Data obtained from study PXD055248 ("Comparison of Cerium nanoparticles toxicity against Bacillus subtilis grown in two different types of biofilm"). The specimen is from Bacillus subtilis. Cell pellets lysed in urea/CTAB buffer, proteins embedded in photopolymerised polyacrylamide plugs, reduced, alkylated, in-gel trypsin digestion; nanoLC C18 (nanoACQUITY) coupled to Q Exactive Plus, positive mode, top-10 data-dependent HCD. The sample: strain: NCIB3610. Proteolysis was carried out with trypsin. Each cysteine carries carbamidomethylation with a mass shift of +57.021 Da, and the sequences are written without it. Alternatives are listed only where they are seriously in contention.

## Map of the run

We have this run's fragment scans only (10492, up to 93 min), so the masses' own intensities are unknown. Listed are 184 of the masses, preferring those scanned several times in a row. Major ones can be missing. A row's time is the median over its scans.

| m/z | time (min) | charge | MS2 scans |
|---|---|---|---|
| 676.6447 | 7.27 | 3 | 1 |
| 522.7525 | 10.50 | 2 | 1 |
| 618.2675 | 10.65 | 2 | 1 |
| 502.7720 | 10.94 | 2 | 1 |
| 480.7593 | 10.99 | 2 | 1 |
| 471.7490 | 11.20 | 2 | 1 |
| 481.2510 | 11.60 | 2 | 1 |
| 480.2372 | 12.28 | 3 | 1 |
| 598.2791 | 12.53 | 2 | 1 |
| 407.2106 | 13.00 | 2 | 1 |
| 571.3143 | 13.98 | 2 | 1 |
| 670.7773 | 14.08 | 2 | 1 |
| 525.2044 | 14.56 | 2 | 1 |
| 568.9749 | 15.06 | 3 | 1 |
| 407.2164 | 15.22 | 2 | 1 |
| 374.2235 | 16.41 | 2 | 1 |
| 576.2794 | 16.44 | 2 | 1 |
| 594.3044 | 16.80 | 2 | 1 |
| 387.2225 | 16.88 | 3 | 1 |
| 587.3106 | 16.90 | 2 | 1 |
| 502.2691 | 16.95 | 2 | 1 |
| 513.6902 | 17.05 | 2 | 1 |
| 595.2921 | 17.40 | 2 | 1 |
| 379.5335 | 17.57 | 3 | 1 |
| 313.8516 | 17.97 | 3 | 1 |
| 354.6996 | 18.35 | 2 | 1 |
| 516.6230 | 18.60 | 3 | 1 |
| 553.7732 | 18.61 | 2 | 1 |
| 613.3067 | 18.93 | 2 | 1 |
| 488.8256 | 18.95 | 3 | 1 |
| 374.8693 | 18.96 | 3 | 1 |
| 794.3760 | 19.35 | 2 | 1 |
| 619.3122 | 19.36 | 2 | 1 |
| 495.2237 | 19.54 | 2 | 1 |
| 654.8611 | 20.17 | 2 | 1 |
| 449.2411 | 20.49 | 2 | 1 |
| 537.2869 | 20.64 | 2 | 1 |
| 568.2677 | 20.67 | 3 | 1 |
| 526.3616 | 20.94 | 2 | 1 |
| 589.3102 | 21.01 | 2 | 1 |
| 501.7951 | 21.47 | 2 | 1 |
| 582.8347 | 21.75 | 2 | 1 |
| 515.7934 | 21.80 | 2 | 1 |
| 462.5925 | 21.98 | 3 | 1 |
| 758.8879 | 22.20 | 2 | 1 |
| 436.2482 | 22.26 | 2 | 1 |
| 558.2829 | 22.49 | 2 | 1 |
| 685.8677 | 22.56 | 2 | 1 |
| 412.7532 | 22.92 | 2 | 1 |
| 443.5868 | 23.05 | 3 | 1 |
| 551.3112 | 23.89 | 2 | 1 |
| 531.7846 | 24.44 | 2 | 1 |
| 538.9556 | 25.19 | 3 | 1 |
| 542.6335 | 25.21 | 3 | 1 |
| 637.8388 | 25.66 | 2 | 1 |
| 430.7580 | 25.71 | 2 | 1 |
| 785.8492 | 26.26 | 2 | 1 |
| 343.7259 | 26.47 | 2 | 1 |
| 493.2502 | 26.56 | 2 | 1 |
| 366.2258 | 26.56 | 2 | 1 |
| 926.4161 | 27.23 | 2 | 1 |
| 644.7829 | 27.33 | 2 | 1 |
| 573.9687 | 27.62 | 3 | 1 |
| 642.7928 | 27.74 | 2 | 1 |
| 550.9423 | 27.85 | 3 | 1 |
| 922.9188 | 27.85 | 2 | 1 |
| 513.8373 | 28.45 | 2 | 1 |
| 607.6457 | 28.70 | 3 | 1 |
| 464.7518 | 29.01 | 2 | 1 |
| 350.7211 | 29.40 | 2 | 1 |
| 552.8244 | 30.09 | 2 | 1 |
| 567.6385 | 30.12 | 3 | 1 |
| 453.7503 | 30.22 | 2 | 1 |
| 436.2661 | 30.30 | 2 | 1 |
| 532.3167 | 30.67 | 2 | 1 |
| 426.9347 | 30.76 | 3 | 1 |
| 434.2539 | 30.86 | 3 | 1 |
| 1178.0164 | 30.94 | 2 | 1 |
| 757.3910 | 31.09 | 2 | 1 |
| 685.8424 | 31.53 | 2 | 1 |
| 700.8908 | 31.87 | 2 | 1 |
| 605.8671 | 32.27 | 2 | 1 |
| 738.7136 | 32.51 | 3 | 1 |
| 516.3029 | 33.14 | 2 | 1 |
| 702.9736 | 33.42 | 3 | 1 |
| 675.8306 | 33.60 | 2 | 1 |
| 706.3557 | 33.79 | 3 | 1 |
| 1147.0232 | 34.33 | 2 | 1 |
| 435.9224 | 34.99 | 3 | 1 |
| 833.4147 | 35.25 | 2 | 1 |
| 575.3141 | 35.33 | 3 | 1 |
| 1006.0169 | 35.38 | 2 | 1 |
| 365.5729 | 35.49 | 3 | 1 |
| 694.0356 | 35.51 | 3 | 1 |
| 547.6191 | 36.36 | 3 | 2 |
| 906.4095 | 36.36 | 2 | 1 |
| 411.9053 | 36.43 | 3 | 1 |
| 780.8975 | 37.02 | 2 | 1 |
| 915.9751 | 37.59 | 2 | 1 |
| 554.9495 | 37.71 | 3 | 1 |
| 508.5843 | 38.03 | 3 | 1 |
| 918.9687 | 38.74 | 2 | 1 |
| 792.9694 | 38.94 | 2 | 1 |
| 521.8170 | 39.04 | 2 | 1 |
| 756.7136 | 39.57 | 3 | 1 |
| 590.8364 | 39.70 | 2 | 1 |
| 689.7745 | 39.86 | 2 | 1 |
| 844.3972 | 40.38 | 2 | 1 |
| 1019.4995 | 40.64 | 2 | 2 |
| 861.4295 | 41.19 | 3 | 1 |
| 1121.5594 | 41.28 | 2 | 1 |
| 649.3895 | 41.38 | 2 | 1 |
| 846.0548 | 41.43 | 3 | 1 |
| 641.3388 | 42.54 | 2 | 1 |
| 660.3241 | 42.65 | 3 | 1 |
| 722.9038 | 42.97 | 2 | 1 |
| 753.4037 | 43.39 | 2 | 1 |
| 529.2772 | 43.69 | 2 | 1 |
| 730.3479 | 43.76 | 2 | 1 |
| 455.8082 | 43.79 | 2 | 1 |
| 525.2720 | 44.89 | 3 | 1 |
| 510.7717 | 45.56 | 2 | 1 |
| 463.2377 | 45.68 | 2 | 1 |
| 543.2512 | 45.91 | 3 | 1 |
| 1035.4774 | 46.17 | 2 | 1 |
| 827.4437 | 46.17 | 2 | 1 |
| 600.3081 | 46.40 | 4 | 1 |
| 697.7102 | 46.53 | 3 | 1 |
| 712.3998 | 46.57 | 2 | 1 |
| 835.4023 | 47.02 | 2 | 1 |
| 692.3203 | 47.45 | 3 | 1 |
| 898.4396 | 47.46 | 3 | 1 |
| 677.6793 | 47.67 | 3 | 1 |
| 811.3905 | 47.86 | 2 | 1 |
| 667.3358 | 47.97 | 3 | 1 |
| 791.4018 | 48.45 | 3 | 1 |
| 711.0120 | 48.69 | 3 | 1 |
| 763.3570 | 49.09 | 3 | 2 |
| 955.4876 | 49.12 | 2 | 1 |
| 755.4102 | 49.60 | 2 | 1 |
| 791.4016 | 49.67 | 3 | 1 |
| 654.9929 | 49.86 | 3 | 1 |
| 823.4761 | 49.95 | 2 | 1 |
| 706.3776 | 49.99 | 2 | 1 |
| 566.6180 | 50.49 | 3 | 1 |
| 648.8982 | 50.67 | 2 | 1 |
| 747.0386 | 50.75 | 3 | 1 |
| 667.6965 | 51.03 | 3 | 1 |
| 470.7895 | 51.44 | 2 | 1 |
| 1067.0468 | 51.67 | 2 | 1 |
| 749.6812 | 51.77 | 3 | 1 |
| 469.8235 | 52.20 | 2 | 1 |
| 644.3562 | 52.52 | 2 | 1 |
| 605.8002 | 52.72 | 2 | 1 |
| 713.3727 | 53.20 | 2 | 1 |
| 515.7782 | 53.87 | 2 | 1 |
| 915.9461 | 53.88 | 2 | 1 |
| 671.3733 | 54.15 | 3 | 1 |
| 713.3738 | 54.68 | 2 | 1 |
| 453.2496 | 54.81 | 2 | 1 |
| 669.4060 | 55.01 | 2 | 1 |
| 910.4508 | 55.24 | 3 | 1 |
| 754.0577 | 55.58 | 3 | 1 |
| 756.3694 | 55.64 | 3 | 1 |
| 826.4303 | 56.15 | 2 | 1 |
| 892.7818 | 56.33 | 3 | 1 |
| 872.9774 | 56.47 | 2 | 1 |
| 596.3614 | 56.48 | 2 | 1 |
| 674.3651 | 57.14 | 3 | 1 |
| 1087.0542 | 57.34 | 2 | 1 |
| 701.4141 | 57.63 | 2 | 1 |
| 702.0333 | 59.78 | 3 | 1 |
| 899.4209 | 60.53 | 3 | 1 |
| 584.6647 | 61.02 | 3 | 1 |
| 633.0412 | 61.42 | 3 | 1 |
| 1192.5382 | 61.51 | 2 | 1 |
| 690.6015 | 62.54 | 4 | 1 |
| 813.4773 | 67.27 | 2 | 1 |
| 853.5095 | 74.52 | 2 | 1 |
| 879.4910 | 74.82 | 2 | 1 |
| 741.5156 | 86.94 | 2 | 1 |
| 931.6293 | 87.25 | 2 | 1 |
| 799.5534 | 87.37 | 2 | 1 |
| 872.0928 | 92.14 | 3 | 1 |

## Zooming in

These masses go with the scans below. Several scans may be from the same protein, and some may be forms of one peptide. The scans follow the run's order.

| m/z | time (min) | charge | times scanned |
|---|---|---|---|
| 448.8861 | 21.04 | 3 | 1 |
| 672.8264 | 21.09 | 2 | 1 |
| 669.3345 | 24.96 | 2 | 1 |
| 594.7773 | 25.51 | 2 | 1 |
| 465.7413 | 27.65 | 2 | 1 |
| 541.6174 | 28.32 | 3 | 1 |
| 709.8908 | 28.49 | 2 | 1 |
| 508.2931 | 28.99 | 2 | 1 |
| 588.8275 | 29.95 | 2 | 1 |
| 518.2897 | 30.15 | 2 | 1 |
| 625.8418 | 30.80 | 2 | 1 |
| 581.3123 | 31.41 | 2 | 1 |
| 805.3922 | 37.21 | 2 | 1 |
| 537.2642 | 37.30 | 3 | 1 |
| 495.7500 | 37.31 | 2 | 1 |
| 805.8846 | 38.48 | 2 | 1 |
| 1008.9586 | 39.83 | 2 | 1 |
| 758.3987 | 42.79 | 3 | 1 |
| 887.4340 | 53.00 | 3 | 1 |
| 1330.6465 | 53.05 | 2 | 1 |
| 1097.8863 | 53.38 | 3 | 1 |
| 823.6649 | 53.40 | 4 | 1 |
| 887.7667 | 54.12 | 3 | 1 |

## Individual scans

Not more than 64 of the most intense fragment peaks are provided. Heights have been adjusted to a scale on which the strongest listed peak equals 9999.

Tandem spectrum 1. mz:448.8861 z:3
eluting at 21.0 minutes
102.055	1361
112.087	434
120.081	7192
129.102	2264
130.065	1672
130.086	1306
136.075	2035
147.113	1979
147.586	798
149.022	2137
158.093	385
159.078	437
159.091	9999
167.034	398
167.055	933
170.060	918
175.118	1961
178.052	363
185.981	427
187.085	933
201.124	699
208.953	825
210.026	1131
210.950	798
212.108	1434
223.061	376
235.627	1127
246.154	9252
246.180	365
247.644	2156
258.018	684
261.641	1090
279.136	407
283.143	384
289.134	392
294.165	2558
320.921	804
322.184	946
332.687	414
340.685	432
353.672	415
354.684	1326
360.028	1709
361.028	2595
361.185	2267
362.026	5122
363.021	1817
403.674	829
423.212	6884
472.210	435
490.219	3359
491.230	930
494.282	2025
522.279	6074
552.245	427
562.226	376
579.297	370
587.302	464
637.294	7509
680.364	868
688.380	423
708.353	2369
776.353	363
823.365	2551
Possible sequences: {"RHEVWFEDAR": 0.99}
From: Cortical fragment-lytic enzyme (sleL, P37531)
Assignments: 102.055 imm E, 112.087 imm R-NH3, 120.081 imm F, 147.586 b2++, 158.093 y1-NH3, 159.091 imm W, 175.118 y1, 212.108 b3++, 246.154 y2, 261.641 b4++, 294.165 b2, 354.684 b5++, 361.185 y3, 403.674 y6-NH3++, 423.212 b3, 472.210 y4-H2O, 490.219 y4, 494.282 a4, 522.279 b4, 637.294 y5, 680.364 a5, 708.353 b5, 823.365 y6

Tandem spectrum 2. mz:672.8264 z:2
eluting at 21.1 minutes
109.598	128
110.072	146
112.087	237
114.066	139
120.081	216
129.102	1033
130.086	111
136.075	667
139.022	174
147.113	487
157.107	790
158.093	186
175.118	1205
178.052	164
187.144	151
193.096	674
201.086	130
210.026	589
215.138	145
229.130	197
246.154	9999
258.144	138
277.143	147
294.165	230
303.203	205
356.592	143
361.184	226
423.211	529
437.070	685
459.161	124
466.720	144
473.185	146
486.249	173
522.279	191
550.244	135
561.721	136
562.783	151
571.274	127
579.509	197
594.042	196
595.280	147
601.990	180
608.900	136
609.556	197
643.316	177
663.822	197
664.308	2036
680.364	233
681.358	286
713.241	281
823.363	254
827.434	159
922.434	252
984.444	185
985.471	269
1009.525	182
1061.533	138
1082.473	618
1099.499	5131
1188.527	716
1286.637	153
The same neutral mass as scan 1, in a different charge state and at about the same time. Shared peaks include scan 1's b2, b3, b4, y1, y2, y3 and y6.
Possible sequences: {"RHEVWFEDAR": 0.99}
From: Cortical fragment-lytic enzyme (sleL, P37531)
Assignments: 110.072 imm H, 112.087 imm R-NH3, 120.081 imm F, 157.107 y1-H2O, 158.093 y1-NH3, 175.118 y1, 229.130 y2-NH3, 246.154 y2, 277.143 b2-NH3, 294.165 b2, 361.184 y3, 423.211 b3, 522.279 b4, 550.244 b8++, 663.822 precursor-H2O++, 664.308 precursor-NH3++, 823.363 y6, 922.434 y7, 984.444 b7, 1082.473 b8-NH3, 1099.499 b8, 1188.527 y9

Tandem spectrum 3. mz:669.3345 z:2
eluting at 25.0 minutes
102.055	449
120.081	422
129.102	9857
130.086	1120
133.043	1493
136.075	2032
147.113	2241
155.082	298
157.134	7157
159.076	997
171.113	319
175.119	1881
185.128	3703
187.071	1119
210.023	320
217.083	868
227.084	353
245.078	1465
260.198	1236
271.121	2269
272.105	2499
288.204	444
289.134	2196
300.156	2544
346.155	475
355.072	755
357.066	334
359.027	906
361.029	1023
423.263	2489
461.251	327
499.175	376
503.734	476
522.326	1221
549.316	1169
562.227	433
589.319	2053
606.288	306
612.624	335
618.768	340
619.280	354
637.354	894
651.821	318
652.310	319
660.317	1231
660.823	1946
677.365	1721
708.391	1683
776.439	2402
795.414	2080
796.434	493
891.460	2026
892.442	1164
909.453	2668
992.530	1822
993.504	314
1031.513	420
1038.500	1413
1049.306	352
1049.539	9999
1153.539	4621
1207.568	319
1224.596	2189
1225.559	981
Possible sequences: {"LADENSADVYLK": 0.99}
From: Cysteine synthase (cysK, P37887)
Assignments: 102.055 imm E, 129.102 y1-H2O, 130.086 y1-NH3, 136.075 imm Y, 147.113 y1, 157.134 a2, 159.076 internal-SA, 185.128 b2, 187.071 internal-AD, 217.083 internal-DE-CO, 245.078 internal-DE, 260.198 y2, 300.156 b3, 423.263 y3, 522.326 y4, 637.354 y5, 660.317 precursor-H2O++, 660.823 precursor-NH3++, 708.391 y6, 795.414 y7, 891.460 y8-H2O, 892.442 y8-NH3, 909.453 y8, 1038.500 y9, 1153.539 y10, 1207.568 y11-NH3, 1224.596 y11

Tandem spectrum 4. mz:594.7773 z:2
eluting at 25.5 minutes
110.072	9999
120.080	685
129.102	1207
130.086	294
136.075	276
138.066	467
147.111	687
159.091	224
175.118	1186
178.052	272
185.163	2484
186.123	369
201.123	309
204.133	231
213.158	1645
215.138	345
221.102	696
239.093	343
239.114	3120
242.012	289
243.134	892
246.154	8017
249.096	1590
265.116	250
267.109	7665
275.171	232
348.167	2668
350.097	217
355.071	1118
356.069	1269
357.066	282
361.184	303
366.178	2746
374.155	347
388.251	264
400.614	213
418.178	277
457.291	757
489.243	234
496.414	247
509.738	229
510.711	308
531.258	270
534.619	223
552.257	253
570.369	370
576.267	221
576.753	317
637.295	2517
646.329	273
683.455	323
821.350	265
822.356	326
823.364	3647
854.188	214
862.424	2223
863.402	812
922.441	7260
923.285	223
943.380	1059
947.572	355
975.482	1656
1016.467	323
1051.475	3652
Compared with scan 1, the neutral mass is about 156.10 Da lighter. The peaks in common include that scan's y1, y2, y3, y5 and y6. Shifted by that mass: that scan's b3 to 267.109 (b2 here), b4 to 366.178 (b3 here), b5 to 552.257 (b4 here).
Possible sequences: {"HEVWFEDAR": 0.99}
From: Cortical fragment-lytic enzyme (sleL, P37531)
Assignments: 110.072 imm H, 120.080 imm F, 159.091 imm W, 175.118 y1, 239.114 a2, 246.154 y2, 249.096 b2-H2O, 267.109 b2, 348.167 b3-H2O, 361.184 y3, 366.178 b3, 552.257 b4, 637.295 y5, 823.364 y6, 922.441 y7, 943.380 b7, 1051.475 y8

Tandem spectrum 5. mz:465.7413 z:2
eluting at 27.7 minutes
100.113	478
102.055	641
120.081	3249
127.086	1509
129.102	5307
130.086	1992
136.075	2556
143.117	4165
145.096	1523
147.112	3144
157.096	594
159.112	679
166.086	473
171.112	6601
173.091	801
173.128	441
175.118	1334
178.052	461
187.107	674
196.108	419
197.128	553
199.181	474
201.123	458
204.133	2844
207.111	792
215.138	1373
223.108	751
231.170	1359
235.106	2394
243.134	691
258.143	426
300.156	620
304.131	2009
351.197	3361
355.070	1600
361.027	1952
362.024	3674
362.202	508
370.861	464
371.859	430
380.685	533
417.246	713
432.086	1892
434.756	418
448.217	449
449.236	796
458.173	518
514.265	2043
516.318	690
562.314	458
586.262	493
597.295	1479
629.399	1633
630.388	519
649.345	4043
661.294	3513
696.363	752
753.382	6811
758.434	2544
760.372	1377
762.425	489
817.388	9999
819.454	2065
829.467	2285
Possible sequences: {"IGVM[Oxidation]YFGK": 0.99}
From: Oligopeptide transport ATP-binding protein OppF (oppF, P24137)
Assignments: 120.081 imm F, 129.102 y1-H2O, 130.086 y1-NH3, 136.075 imm Y, 143.117 a2, 147.112 y1, 157.096 internal-GV, 171.112 b2, 187.107 y2-NH3, 204.133 y2, 304.131 internal-GVM[Oxidation], 351.197 y3, 380.685 y6++, 458.173 internal-M[Oxidation]YF, 514.265 y4, 661.294 y5, 760.372 y6, 817.388 y7
Likely interfering peptide: VAELVLER (2+, m/z 464.78): 175.118 y1, 300.156 b3, 417.246 y3, 629.399 y5, 758.434 y6

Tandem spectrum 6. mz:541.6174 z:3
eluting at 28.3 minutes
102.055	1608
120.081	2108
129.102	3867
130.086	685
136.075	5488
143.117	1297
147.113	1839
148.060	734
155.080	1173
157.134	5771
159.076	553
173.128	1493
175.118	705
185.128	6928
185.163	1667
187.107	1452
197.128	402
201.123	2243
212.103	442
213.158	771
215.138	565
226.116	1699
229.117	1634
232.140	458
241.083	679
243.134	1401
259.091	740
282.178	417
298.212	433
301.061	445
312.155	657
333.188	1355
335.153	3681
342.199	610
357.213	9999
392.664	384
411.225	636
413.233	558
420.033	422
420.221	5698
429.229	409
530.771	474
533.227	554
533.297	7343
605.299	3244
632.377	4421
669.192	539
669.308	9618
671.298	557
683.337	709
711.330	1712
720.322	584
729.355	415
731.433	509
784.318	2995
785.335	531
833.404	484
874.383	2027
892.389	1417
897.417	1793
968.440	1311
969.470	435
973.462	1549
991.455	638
Possible sequences: {"EAEDKGVYVVISTGR": 0.98}
From: 5-amino-6-(5-phospho-D-ribitylamino)uracil phosphatase YcsE (ycsE, P42962)
Assignments: 102.055 a1, 136.075 imm Y, 175.118 y1, 232.140 y2, 333.188 y3, 357.213 y7-H2O++, 420.221 y4, 533.297 y5, 632.377 y6, 711.330 b7-H2O, 729.355 b7, 731.433 y7, 874.383 b8-H2O, 892.389 b8, 973.462 b9-H2O, 991.455 b9

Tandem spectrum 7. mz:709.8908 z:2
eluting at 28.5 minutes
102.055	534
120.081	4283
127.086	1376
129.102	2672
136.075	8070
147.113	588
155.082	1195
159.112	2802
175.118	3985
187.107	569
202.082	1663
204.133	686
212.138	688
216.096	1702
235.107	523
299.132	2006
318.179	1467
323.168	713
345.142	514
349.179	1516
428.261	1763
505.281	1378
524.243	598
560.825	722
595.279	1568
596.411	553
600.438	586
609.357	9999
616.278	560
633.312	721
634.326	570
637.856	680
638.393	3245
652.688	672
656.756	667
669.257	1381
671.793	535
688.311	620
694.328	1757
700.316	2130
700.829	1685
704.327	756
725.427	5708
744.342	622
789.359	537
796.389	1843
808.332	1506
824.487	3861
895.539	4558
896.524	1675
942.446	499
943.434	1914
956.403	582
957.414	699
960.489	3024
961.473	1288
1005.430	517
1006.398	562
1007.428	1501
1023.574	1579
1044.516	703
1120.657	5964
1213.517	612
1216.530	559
Possible sequences: {"SGGPPQAVSPIGPVR": 0.99}
From: Cortical fragment-lytic enzyme (sleL, P37531)
Assignments: 127.086 internal-GP-CO, 155.082 internal-GP, 159.112 internal-VS-CO, 175.118 y1, 187.107 internal-VS, 202.082 b3, 299.132 b4, 323.168 internal-PPQ, 428.261 y4, 524.243 b6, 560.825 y11++, 595.279 b7, 609.357 y12++, 637.856 y13++, 638.393 y6, 725.427 y7, 824.487 y8, 895.539 y9, 1120.657 y11

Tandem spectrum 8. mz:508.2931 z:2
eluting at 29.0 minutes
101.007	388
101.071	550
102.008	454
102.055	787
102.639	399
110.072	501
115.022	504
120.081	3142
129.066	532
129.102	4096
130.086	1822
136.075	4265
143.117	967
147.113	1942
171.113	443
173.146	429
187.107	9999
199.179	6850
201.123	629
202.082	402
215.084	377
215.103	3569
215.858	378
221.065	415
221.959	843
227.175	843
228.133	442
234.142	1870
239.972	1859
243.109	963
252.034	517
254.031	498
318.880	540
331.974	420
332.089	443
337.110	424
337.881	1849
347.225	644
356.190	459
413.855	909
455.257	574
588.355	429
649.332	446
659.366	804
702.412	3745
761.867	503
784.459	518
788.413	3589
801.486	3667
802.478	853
Possible sequences: {"DVVNQIISK": 0.99}
From: Uncharacterized protein YfjC (yfjC, O31556)
Assignments: 101.071 imm Q, 129.102 y1-H2O, 130.086 y1-NH3, 147.113 y1, 187.107 a2, 215.103 b2, 234.142 y2, 347.225 y3, 356.190 internal-NQI, 455.257 internal-VNQI, 702.412 y6, 784.459 y7-NH3, 801.486 y7

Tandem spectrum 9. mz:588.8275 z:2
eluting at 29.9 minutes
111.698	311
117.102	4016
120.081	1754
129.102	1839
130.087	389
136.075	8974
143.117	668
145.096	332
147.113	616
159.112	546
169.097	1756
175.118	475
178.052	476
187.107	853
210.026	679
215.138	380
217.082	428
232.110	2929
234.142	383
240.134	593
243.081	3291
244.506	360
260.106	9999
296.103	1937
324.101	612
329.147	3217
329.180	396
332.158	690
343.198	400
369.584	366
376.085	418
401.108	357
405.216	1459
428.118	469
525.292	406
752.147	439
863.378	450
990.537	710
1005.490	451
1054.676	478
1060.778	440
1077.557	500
Possible sequences: {"VSSSLQEVLSK": 0.65}
From: Uncharacterized protein YaaN (yaaN, P37535), if the peptide is right
Assignments: 129.102 y1-H2O, 130.087 y1-NH3, 147.113 y1, 159.112 a2, 169.097 b2-H2O, 187.107 b2, 234.142 y2, 343.198 y6-H2O++, 990.537 y9, 1077.557 y10

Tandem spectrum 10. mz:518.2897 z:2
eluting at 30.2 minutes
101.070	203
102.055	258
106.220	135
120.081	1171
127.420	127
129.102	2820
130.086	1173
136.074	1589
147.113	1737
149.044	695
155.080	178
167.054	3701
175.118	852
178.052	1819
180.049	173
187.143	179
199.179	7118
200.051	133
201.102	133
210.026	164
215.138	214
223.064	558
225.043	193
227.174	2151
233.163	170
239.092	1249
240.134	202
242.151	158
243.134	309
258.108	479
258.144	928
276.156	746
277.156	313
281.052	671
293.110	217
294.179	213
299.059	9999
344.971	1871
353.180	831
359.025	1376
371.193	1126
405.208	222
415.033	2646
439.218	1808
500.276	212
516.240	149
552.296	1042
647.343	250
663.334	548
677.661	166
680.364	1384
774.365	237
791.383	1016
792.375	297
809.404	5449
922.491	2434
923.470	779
Possible sequences: {"LLEQLYEK": 0.99}
From: Uncharacterized protein YaaN (yaaN, P37535)
Assignments: 101.070 imm Q, 102.055 imm E, 129.102 y1-H2O, 130.086 y1-NH3, 136.074 imm Y, 147.113 y1, 199.179 a2, 215.138 internal-LE-CO, 227.174 b2, 242.151 internal-QL, 243.134 internal-LE, 258.108 internal-EQ, 258.144 y2-H2O, 276.156 y2, 277.156 internal-LY, 353.180 internal-LEQ-H2O, 371.193 internal-LEQ, 405.208 y6++, 439.218 y3, 552.296 y4, 663.334 y5-NH3, 680.364 y5, 791.383 y6-H2O, 792.375 y6-NH3, 809.404 y6, 922.491 y7

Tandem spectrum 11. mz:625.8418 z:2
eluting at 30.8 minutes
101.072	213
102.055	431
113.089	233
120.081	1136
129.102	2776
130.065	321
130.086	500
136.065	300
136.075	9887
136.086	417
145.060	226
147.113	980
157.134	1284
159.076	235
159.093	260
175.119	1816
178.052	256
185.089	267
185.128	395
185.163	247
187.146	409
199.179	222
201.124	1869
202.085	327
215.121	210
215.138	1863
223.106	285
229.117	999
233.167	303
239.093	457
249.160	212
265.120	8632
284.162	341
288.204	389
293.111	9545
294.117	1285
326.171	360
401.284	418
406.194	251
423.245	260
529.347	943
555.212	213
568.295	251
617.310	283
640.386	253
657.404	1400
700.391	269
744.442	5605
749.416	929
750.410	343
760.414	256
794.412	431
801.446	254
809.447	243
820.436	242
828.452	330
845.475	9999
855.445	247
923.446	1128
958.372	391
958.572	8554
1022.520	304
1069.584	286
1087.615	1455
Possible sequences: {"YEITSQQLIR": 0.99}
From: Stage VI sporulation protein D (spoVID, P37963)
Assignments: 101.072 imm Q, 102.055 imm E, 136.075 imm Y, 175.119 y1, 215.138 internal-IT, 265.120 a2, 288.204 y2, 293.111 b2, 401.284 y3, 406.194 b3, 423.245 y7++, 529.347 y4, 640.386 y5-NH3, 657.404 y5, 744.442 y6, 828.452 y7-NH3, 845.475 y7, 958.572 y8, 1069.584 y9-H2O, 1087.615 y9

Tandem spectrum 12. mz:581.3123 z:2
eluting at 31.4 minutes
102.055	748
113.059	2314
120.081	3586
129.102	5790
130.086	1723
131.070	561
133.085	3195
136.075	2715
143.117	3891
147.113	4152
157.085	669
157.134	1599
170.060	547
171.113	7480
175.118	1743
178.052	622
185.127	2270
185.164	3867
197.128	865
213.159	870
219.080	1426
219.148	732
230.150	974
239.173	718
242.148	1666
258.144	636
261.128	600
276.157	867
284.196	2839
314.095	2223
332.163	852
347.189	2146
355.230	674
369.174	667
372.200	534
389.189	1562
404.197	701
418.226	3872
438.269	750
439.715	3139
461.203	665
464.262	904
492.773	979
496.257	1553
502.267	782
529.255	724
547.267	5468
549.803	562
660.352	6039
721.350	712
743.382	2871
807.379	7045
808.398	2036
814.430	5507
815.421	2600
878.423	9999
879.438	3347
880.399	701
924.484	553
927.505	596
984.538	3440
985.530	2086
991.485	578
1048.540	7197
Possible sequences: {"IGLAM[Oxidation]IEAAEK": 0.99}
From: Cysteine synthase (cysK, P37887)
Assignments: 102.055 imm E, 129.102 y1-H2O, 130.086 y1-NH3, 143.117 a2, 147.113 y1, 157.134 internal-LA-CO, 171.113 b2, 185.127 internal-LA, 219.080 internal-AM[Oxidation], 242.148 internal-GLA, 258.144 y2-H2O, 276.157 y2, 284.196 b3, 332.163 internal-LAM[Oxidation], 347.189 y3, 355.230 b4, 372.200 y7-CH4SO++, 404.197 y7++, 418.226 y4, 438.269 b5-CH4SO, 439.715 y8++, 461.203 internal-AM[Oxidation]IE, 496.257 y9++, 502.267 b5, 529.255 y5-H2O, 547.267 y5, 660.352 y6, 807.379 y7, 814.430 y8-CH4SO, 815.421 b8, 878.423 y8, 927.505 y9-CH4SO, 1048.540 y10

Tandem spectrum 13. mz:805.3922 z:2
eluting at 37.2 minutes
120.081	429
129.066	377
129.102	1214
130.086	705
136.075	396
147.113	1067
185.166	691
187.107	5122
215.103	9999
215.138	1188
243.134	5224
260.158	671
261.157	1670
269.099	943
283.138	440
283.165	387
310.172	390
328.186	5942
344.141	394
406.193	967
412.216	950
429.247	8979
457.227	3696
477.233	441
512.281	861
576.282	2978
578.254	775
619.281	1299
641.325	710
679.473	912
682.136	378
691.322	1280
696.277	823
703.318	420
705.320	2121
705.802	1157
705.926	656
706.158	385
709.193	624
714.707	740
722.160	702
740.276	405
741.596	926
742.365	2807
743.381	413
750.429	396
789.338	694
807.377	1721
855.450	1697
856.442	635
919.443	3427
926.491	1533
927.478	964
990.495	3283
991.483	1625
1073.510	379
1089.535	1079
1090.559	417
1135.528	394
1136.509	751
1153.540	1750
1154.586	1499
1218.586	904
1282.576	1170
Possible sequences: {"DVIEYALTEM[Oxidation]PANK": 0.99}
From: Cortical fragment-lytic enzyme (sleL, P37531)
Assignments: 129.102 y1-H2O, 130.086 y1-NH3, 136.075 imm Y, 147.113 y1, 187.107 a2, 215.103 b2, 215.138 internal-LT, 243.134 internal-IE, 261.157 y2, 283.138 internal-PAN, 310.172 b3-H2O, 328.186 b3, 406.193 internal-IEY, 412.216 y4-NH3, 429.247 y4, 457.227 b4, 477.233 internal-IEYA, 512.281 y5-CH4SO, 576.282 y5, 641.325 y6-CH4SO, 691.322 b6, 705.320 y6, 789.338 y7-NH3, 855.450 y8-CH4SO, 919.443 y8, 926.491 y9-CH4SO, 990.495 y9, 1135.528 y10-H2O, 1136.509 y10-NH3, 1153.540 y10, 1282.576 y11

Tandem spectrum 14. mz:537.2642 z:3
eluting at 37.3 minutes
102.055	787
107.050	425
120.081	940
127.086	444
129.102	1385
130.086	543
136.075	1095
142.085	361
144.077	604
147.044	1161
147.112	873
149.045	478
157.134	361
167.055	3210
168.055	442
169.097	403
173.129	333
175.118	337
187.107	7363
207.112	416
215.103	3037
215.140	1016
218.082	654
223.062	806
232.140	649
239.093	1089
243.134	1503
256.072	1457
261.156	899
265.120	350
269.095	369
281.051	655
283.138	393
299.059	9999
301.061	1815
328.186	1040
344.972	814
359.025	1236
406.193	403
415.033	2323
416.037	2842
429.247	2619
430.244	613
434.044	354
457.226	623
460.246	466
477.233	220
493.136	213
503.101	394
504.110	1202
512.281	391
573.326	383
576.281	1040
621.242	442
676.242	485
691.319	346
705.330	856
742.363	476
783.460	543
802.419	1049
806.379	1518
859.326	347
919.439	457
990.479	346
Same neutral mass as scan 13, at another charge and at about the same time. Shared peaks include scan 13's b6, y1, y2, y4, y5, y6, y8 and y9.
Possible sequences: {"DVIEYALTEM[Oxidation]PANK": 0.99}
From: Cortical fragment-lytic enzyme (sleL, P37531)
Assignments: 102.055 imm E, 129.102 y1-H2O, 130.086 y1-NH3, 136.075 imm Y, 147.112 y1, 187.107 a2, 215.103 b2, 261.156 y2, 283.138 internal-PAN, 328.186 b3, 429.247 y4, 457.226 b4, 477.233 internal-IEYA, 512.281 y5-CH4SO, 576.281 y5, 691.319 b6, 705.330 y6, 806.379 y7, 919.439 y8, 990.479 y9

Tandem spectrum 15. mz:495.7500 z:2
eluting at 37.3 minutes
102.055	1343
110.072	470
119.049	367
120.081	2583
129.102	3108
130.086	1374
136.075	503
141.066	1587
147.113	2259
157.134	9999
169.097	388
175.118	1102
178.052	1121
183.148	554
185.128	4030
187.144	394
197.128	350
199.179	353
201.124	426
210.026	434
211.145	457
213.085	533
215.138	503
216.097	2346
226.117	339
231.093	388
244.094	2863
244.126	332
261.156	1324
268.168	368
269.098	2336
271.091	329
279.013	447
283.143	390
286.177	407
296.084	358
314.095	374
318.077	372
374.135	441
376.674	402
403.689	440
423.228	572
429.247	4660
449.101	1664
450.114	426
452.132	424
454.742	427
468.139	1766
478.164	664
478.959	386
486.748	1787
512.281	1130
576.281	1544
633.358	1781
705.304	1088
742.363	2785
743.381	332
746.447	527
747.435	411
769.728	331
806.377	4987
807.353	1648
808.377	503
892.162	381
Against scan 13, the neutral mass is about 619.28 Da lighter. Recurring here: that scan's y1, y2, y4 and y5.
Possible sequences: {"ALTEM[Oxidation]PANK": 0.99}
From: Cortical fragment-lytic enzyme (sleL, P37531)
Assignments: 102.055 imm E, 129.102 y1-H2O, 130.086 y1-NH3, 147.113 y1, 157.134 a2, 169.097 internal-PA, 185.128 b2, 187.144 internal-LT-CO, 197.128 internal-LT-H2O, 215.138 internal-LT, 244.126 y2-NH3, 261.156 y2, 268.168 b3-H2O, 283.143 internal-PAN, 286.177 b3, 403.689 y7++, 429.247 y4, 486.748 precursor-H2O++, 512.281 y5-CH4SO, 576.281 y5, 806.377 y7

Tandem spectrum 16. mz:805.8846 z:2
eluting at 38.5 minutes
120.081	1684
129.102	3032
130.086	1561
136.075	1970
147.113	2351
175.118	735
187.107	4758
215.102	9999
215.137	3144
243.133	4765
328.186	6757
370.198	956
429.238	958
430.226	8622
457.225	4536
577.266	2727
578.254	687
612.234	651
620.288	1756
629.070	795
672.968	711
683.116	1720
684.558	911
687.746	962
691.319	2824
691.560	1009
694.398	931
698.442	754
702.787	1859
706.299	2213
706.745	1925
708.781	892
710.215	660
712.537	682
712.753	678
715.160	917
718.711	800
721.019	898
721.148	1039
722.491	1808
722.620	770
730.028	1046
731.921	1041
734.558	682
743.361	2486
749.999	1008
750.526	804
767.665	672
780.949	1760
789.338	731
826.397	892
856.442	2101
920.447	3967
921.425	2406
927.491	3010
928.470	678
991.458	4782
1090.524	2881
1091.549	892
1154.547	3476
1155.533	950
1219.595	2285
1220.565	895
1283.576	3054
Relative to scan 14, the neutral mass is about 0.98 Da heavier. The peaks in common include scan 14's b2, b3, b4, b6 and y1. Moved by the same mass: that scan's y4 to 430.226, y5 to 577.266, y6 to 706.299, y9 to 991.458.
Possible sequences: {"DVIEYALTEM[Oxidation]PAN[Deamidated]K": 0.95}
From: Cortical fragment-lytic enzyme (sleL, P37531)
Assignments: 129.102 y1-H2O, 130.086 y1-NH3, 136.075 imm Y, 147.113 y1, 187.107 a2, 215.102 b2, 215.137 internal-LT, 243.133 internal-IE, 328.186 b3, 430.226 y4, 457.225 b4, 577.266 y5, 620.288 b5, 691.319 b6, 706.299 y6, 789.338 y7-H2O, 856.442 y8-CH4SO, 920.447 y8, 991.458 y9, 1154.547 y10, 1283.576 y11

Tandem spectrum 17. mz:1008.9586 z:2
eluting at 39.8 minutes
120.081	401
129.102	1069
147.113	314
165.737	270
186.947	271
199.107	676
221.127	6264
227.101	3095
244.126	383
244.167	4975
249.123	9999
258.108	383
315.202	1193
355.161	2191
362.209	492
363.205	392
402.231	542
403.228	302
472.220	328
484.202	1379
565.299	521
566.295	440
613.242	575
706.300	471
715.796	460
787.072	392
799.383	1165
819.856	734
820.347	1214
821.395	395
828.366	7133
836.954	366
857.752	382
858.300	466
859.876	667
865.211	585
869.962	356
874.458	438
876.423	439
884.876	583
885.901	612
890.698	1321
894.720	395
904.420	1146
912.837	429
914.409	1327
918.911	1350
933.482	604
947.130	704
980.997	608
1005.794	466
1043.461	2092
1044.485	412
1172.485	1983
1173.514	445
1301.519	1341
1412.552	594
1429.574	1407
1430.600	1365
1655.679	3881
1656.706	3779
Possible sequences: {"TFLPEQEEEDSFYSAPK": 0.98}
From: Stage VI sporulation protein D (spoVID, P37963)
Assignments: 120.081 imm F, 129.102 y1-H2O, 147.113 y1, 199.107 internal-PE-CO, 221.127 a2, 227.101 internal-PE, 244.167 y2, 249.123 b2, 258.108 internal-EQ, 315.202 y3, 355.161 internal-PEQ, 362.209 b3, 402.231 y4, 484.202 internal-PEQE, 565.299 y5, 613.242 internal-PEQEE, 706.300 y12-H2O++, 799.383 y7, 819.856 y14-NH3++, 828.366 y14++, 914.409 y8, 1043.461 y9, 1655.679 y14

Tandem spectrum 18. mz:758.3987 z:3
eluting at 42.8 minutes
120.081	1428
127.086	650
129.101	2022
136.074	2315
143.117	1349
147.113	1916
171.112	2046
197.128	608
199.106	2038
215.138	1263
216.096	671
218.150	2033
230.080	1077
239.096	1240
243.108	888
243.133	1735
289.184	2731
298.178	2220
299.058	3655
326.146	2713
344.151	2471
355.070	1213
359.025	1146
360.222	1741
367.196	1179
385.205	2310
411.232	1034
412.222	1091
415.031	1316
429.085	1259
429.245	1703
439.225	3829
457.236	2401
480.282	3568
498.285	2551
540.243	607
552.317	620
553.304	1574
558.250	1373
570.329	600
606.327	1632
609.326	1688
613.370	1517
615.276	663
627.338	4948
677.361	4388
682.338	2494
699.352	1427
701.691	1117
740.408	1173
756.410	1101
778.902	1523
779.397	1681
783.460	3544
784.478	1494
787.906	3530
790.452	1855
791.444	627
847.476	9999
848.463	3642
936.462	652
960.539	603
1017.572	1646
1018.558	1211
Possible sequences: {"AGNTIIEPTSGNTGIGLAM[Oxidation]VAAAK": 0.99}
From: Cysteine synthase (cysK, P37887)
Assignments: 129.101 y1-H2O, 143.117 internal-GI-CO, 147.113 y1, 171.112 internal-GI, 197.128 internal-TI-H2O, 199.106 internal-PT, 215.138 internal-TI, 216.096 internal-NT, 218.150 y2, 243.108 b3, 243.133 internal-IE, 289.184 y3, 326.146 b4-H2O, 344.151 b4, 360.222 y4, 429.245 a5, 439.225 b5-H2O, 457.236 b5, 552.317 b6-H2O, 553.304 b6-NH3, 558.250 internal-PTSGNT, 570.329 b6, 606.327 y6, 677.361 y7, 682.338 b7-NH3, 778.902 y17-H2O++, 779.397 b8-NH3, 787.906 y17++, 790.452 y8, 847.476 y9, 960.539 y10, 1017.572 y11

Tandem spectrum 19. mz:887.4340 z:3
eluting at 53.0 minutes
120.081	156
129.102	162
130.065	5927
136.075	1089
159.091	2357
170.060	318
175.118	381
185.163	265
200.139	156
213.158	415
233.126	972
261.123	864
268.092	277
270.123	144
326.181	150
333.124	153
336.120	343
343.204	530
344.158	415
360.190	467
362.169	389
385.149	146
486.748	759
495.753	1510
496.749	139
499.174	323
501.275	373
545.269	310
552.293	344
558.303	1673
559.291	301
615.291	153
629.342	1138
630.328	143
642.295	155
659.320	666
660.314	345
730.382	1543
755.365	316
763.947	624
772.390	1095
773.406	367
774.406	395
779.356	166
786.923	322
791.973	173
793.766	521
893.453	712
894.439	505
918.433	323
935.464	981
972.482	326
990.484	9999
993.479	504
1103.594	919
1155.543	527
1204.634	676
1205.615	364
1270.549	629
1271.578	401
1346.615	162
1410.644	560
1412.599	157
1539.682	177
Possible sequences: {"IVM[Oxidation]GQNLYGYDWTLPYTAGGTPAR": 0.99}
From: Cortical fragment-lytic enzyme (sleL, P37531)
Assignments: 136.075 imm Y, 159.091 imm W, 175.118 y1, 185.163 a2, 213.158 b2, 233.126 internal-PY-CO, 261.123 internal-PY, 326.181 y3-NH3, 333.124 internal-M[Oxidation]GQ, 336.120 internal-GYD, 343.204 y3, 344.158 internal-PYT-H2O, 360.190 b3, 362.169 internal-PYT, 486.748 y10-H2O++, 495.753 y10++, 501.275 y5, 545.269 b5, 552.293 y11++, 558.303 y6, 629.342 y7, 642.295 b6-NH3, 659.320 b6, 730.382 y8, 755.365 b7-NH3, 772.390 b7, 893.453 y9, 918.433 b8-NH3, 935.464 b8, 972.482 y10-H2O, 990.484 y10, 1103.594 y11, 1155.543 b10, 1204.634 y12, 1539.682 b13-H2O

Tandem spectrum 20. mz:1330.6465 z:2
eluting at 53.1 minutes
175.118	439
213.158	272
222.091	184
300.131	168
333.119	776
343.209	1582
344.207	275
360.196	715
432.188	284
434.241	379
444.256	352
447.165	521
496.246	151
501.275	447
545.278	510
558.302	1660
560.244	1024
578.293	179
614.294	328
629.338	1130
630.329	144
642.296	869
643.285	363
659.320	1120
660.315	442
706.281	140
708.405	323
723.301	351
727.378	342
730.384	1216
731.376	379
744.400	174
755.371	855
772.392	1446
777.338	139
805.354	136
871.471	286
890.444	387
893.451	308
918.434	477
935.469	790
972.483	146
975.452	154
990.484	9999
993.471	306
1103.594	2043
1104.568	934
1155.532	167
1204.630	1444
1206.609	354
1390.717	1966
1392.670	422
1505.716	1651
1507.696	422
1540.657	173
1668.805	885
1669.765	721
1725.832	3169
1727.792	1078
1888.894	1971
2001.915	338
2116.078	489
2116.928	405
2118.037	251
Same neutral mass as scan 19, at another charge and at about the same time. Recurring here: scan 19's y3, y5, y6, y7, y8, y9, y11 and y12.
Possible sequences: {"IVM[Oxidation]GQNLYGYDWTLPYTAGGTPAR": 0.99}
From: Cortical fragment-lytic enzyme (sleL, P37531)
Assignments: 175.118 y1, 213.158 b2, 300.131 internal-GQN, 343.209 y3, 360.196 b3, 444.256 y4, 447.165 internal-M[Oxidation]GQN, 501.275 y5, 545.278 b5, 558.302 y6, 629.338 y7, 642.296 b6-NH3, 659.320 b6, 708.405 b7-CH4SO, 730.384 y8, 755.371 b7-NH3, 772.392 b7, 871.471 b8-CH4SO, 893.451 y9, 918.434 b8-NH3, 935.469 b8, 972.483 y10-H2O, 975.452 b9-NH3, 1103.594 y11, 1204.630 y12, 1390.717 y13, 1392.670 b12-CH4SO, 1505.716 y14, 1540.657 b13-NH3, 1668.805 y15, 1725.832 y16, 1888.894 y17

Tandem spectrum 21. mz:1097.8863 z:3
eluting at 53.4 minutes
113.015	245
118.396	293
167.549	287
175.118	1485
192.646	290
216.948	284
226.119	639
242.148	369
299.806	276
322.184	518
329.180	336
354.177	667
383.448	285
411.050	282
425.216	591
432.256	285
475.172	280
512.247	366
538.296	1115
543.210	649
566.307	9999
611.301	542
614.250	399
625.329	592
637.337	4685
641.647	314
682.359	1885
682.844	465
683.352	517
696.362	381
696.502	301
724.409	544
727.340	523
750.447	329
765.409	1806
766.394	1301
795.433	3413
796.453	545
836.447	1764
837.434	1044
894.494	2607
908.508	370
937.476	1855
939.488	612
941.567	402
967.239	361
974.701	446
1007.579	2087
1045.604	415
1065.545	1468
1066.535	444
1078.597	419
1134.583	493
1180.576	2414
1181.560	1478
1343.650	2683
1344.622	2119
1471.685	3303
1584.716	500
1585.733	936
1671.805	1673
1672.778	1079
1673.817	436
Possible sequences: {"AVSPQQAIVIADQNNASIQYDQTAQAPFFR": 0.99}
From: Cortical fragment-lytic enzyme (sleL, P37531)
Assignments: 175.118 y1, 226.119 internal-PQ, 242.148 internal-IQ, 322.184 y2, 329.180 internal-SIQ, 354.177 internal-PQQ, 538.296 internal-PQQAI, 566.307 y4, 637.337 y5, 682.359 b7, 727.340 y12-H2O++, 765.409 y6, 795.433 b8, 836.447 y7, 894.494 b9, 937.476 y8, 1007.579 b10, 1065.545 y9, 1180.576 y10, 1343.650 y11, 1471.685 y12, 1671.805 y14

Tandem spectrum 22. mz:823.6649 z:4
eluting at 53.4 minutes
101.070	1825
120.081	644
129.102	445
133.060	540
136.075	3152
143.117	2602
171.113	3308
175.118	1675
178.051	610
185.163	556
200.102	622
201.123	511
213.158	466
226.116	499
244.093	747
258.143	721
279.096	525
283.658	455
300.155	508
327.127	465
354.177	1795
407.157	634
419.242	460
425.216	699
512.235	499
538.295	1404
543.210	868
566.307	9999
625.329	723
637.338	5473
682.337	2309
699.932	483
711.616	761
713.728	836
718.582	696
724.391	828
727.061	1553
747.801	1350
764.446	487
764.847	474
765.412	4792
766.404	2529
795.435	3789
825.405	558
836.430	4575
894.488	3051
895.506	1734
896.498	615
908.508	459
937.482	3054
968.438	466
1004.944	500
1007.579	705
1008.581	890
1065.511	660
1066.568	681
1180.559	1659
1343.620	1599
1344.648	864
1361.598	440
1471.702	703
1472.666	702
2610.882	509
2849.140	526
Same neutral mass as scan 21, at another charge and at about the same time. Recurring here: scan 21's y4, y5, y6, y7, y8, y10, y11 and y12.
Possible sequences: {"AVSPQQAIVIADQNNASIQYDQTAQAPFFR": 0.90}
From: Cortical fragment-lytic enzyme (sleL, P37531)
Assignments: 101.070 imm Q, 120.081 imm F, 136.075 imm Y, 143.117 a2, 171.113 b2, 175.118 y1, 185.163 internal-IV-CO, 200.102 internal-QA, 201.123 internal-SI, 213.158 internal-IV, 226.116 internal-PQ, 244.093 internal-DQ, 258.143 b3, 279.096 internal-YD, 283.658 y4++, 300.155 internal-IAD, 354.177 internal-PQQ, 538.295 internal-PQQAI, 566.307 y4, 637.338 y5, 682.337 b7, 765.412 y6, 795.435 b8, 836.430 y7, 894.488 b9, 937.482 y8, 1007.579 b10, 1008.581 b10 isotope, 1180.559 y10, 1343.620 y11, 1471.702 y12

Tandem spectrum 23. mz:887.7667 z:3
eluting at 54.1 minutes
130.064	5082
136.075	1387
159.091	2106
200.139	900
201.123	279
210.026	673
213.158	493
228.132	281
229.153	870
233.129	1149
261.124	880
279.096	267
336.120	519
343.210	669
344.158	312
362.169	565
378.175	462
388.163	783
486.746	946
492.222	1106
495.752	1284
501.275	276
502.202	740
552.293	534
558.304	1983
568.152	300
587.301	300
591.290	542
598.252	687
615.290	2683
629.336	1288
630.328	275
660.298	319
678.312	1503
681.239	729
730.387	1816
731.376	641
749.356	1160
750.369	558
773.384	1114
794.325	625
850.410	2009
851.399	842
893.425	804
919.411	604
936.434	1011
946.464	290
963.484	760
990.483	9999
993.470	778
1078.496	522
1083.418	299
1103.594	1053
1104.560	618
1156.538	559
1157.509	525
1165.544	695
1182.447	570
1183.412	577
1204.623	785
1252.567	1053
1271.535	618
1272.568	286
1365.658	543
Compared with scan 19, the neutral mass is about 1.00 Da heavier. The peaks in common include scan 19's y6, y7, y8, y10, y10++, y11, y11++ and y12. Moved by the same mass: that scan's b7 to 773.384, b10 to 1156.538.
Possible sequences: {"IVM[Oxidation]GQN[Deamidated]LYGYDWTLPYTAGGTPAR": 0.70, "IVM[Oxidation]GQ[Deamidated]NLYGYDWTLPYTAGGTPAR": 0.15}
From: Cortical fragment-lytic enzyme (sleL, P37531)
Assignments under the best match: 136.075 imm Y, 159.091 imm W, 213.158 b2, 233.129 internal-PY-CO, 261.124 internal-PY, 279.096 internal-YD, 336.120 internal-GYD, 343.210 y3, 344.158 internal-PYT-H2O, 362.169 internal-PYT, 486.746 y10-H2O++, 495.752 y10++, 501.275 y5, 552.293 y11++, 558.304 y6, 629.336 y7, 660.298 b6, 730.387 y8, 773.384 b7, 919.411 b8-NH3, 936.434 b8, 990.483 y10, 993.470 b9, 1103.594 y11, 1156.538 b10, 1204.623 y12

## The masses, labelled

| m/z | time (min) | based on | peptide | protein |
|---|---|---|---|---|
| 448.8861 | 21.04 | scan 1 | RHEVWFEDAR | sleL |
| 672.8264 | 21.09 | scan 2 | RHEVWFEDAR | sleL |
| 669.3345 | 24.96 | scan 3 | LADENSADVYLK | cysK |
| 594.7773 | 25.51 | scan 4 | HEVWFEDAR | sleL |
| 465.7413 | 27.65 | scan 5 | IGVM[Oxidation]YFGK | oppF |
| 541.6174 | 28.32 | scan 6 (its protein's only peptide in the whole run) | EAEDKGVYVVISTGR | ycsE (rests on one peptide) |
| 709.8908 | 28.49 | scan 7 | SGGPPQAVSPIGPVR | sleL |
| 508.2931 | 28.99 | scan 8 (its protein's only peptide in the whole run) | DVVNQIISK | yfjC (rests on one peptide) |
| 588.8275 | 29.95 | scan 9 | VSSSLQEVLSK (uncertain) | yaaN, if the peptide is right |
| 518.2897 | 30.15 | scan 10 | LLEQLYEK | yaaN |
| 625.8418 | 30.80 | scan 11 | YEITSQQLIR | spoVID |
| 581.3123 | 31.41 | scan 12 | IGLAM[Oxidation]IEAAEK | cysK |
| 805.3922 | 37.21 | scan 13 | DVIEYALTEM[Oxidation]PANK | sleL |
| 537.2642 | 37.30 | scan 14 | DVIEYALTEM[Oxidation]PANK | sleL |
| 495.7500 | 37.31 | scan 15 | ALTEM[Oxidation]PANK | sleL |
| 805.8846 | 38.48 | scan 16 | DVIEYALTEM[Oxidation]PAN[Deamidated]K | sleL |
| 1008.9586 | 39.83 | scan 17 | TFLPEQEEEDSFYSAPK | spoVID |
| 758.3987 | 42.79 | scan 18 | AGNTIIEPTSGNTGIGLAM[Oxidation]VAAAK | cysK |
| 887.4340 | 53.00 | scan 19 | IVM[Oxidation]GQNLYGYDWTLPYTAGGTPAR | sleL |
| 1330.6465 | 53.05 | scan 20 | IVM[Oxidation]GQNLYGYDWTLPYTAGGTPAR | sleL |
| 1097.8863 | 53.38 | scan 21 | AVSPQQAIVIADQNNASIQYDQTAQAPFFR | sleL |
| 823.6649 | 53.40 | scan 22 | AVSPQQAIVIADQNNASIQYDQTAQAPFFR | sleL |
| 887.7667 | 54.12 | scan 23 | IVM[Oxidation]GQN[Deamidated]LYGYDWTLPYTAGGTPAR (uncertain) | sleL |

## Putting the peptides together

- Scans 1, 2, 4, 7, 13, 14, 15, 16, 19, 20, 21, 22 and 23: 7 peptides of Cortical fragment-lytic enzyme (sleL, P37531). These scans cover residues 287-369 and 377-386 of its 431 residues.
- Scans 3, 12 and 18: 3 peptides of Cysteine synthase (cysK, P37887). These scans cover residues 23-34, 48-58 and 64-87 of its 308 residues.
- Scans 11 and 17: 2 peptides of Stage VI sporulation protein D (spoVID, P37963). These scans cover residues 419-435 and 540-549 of its 575 residues.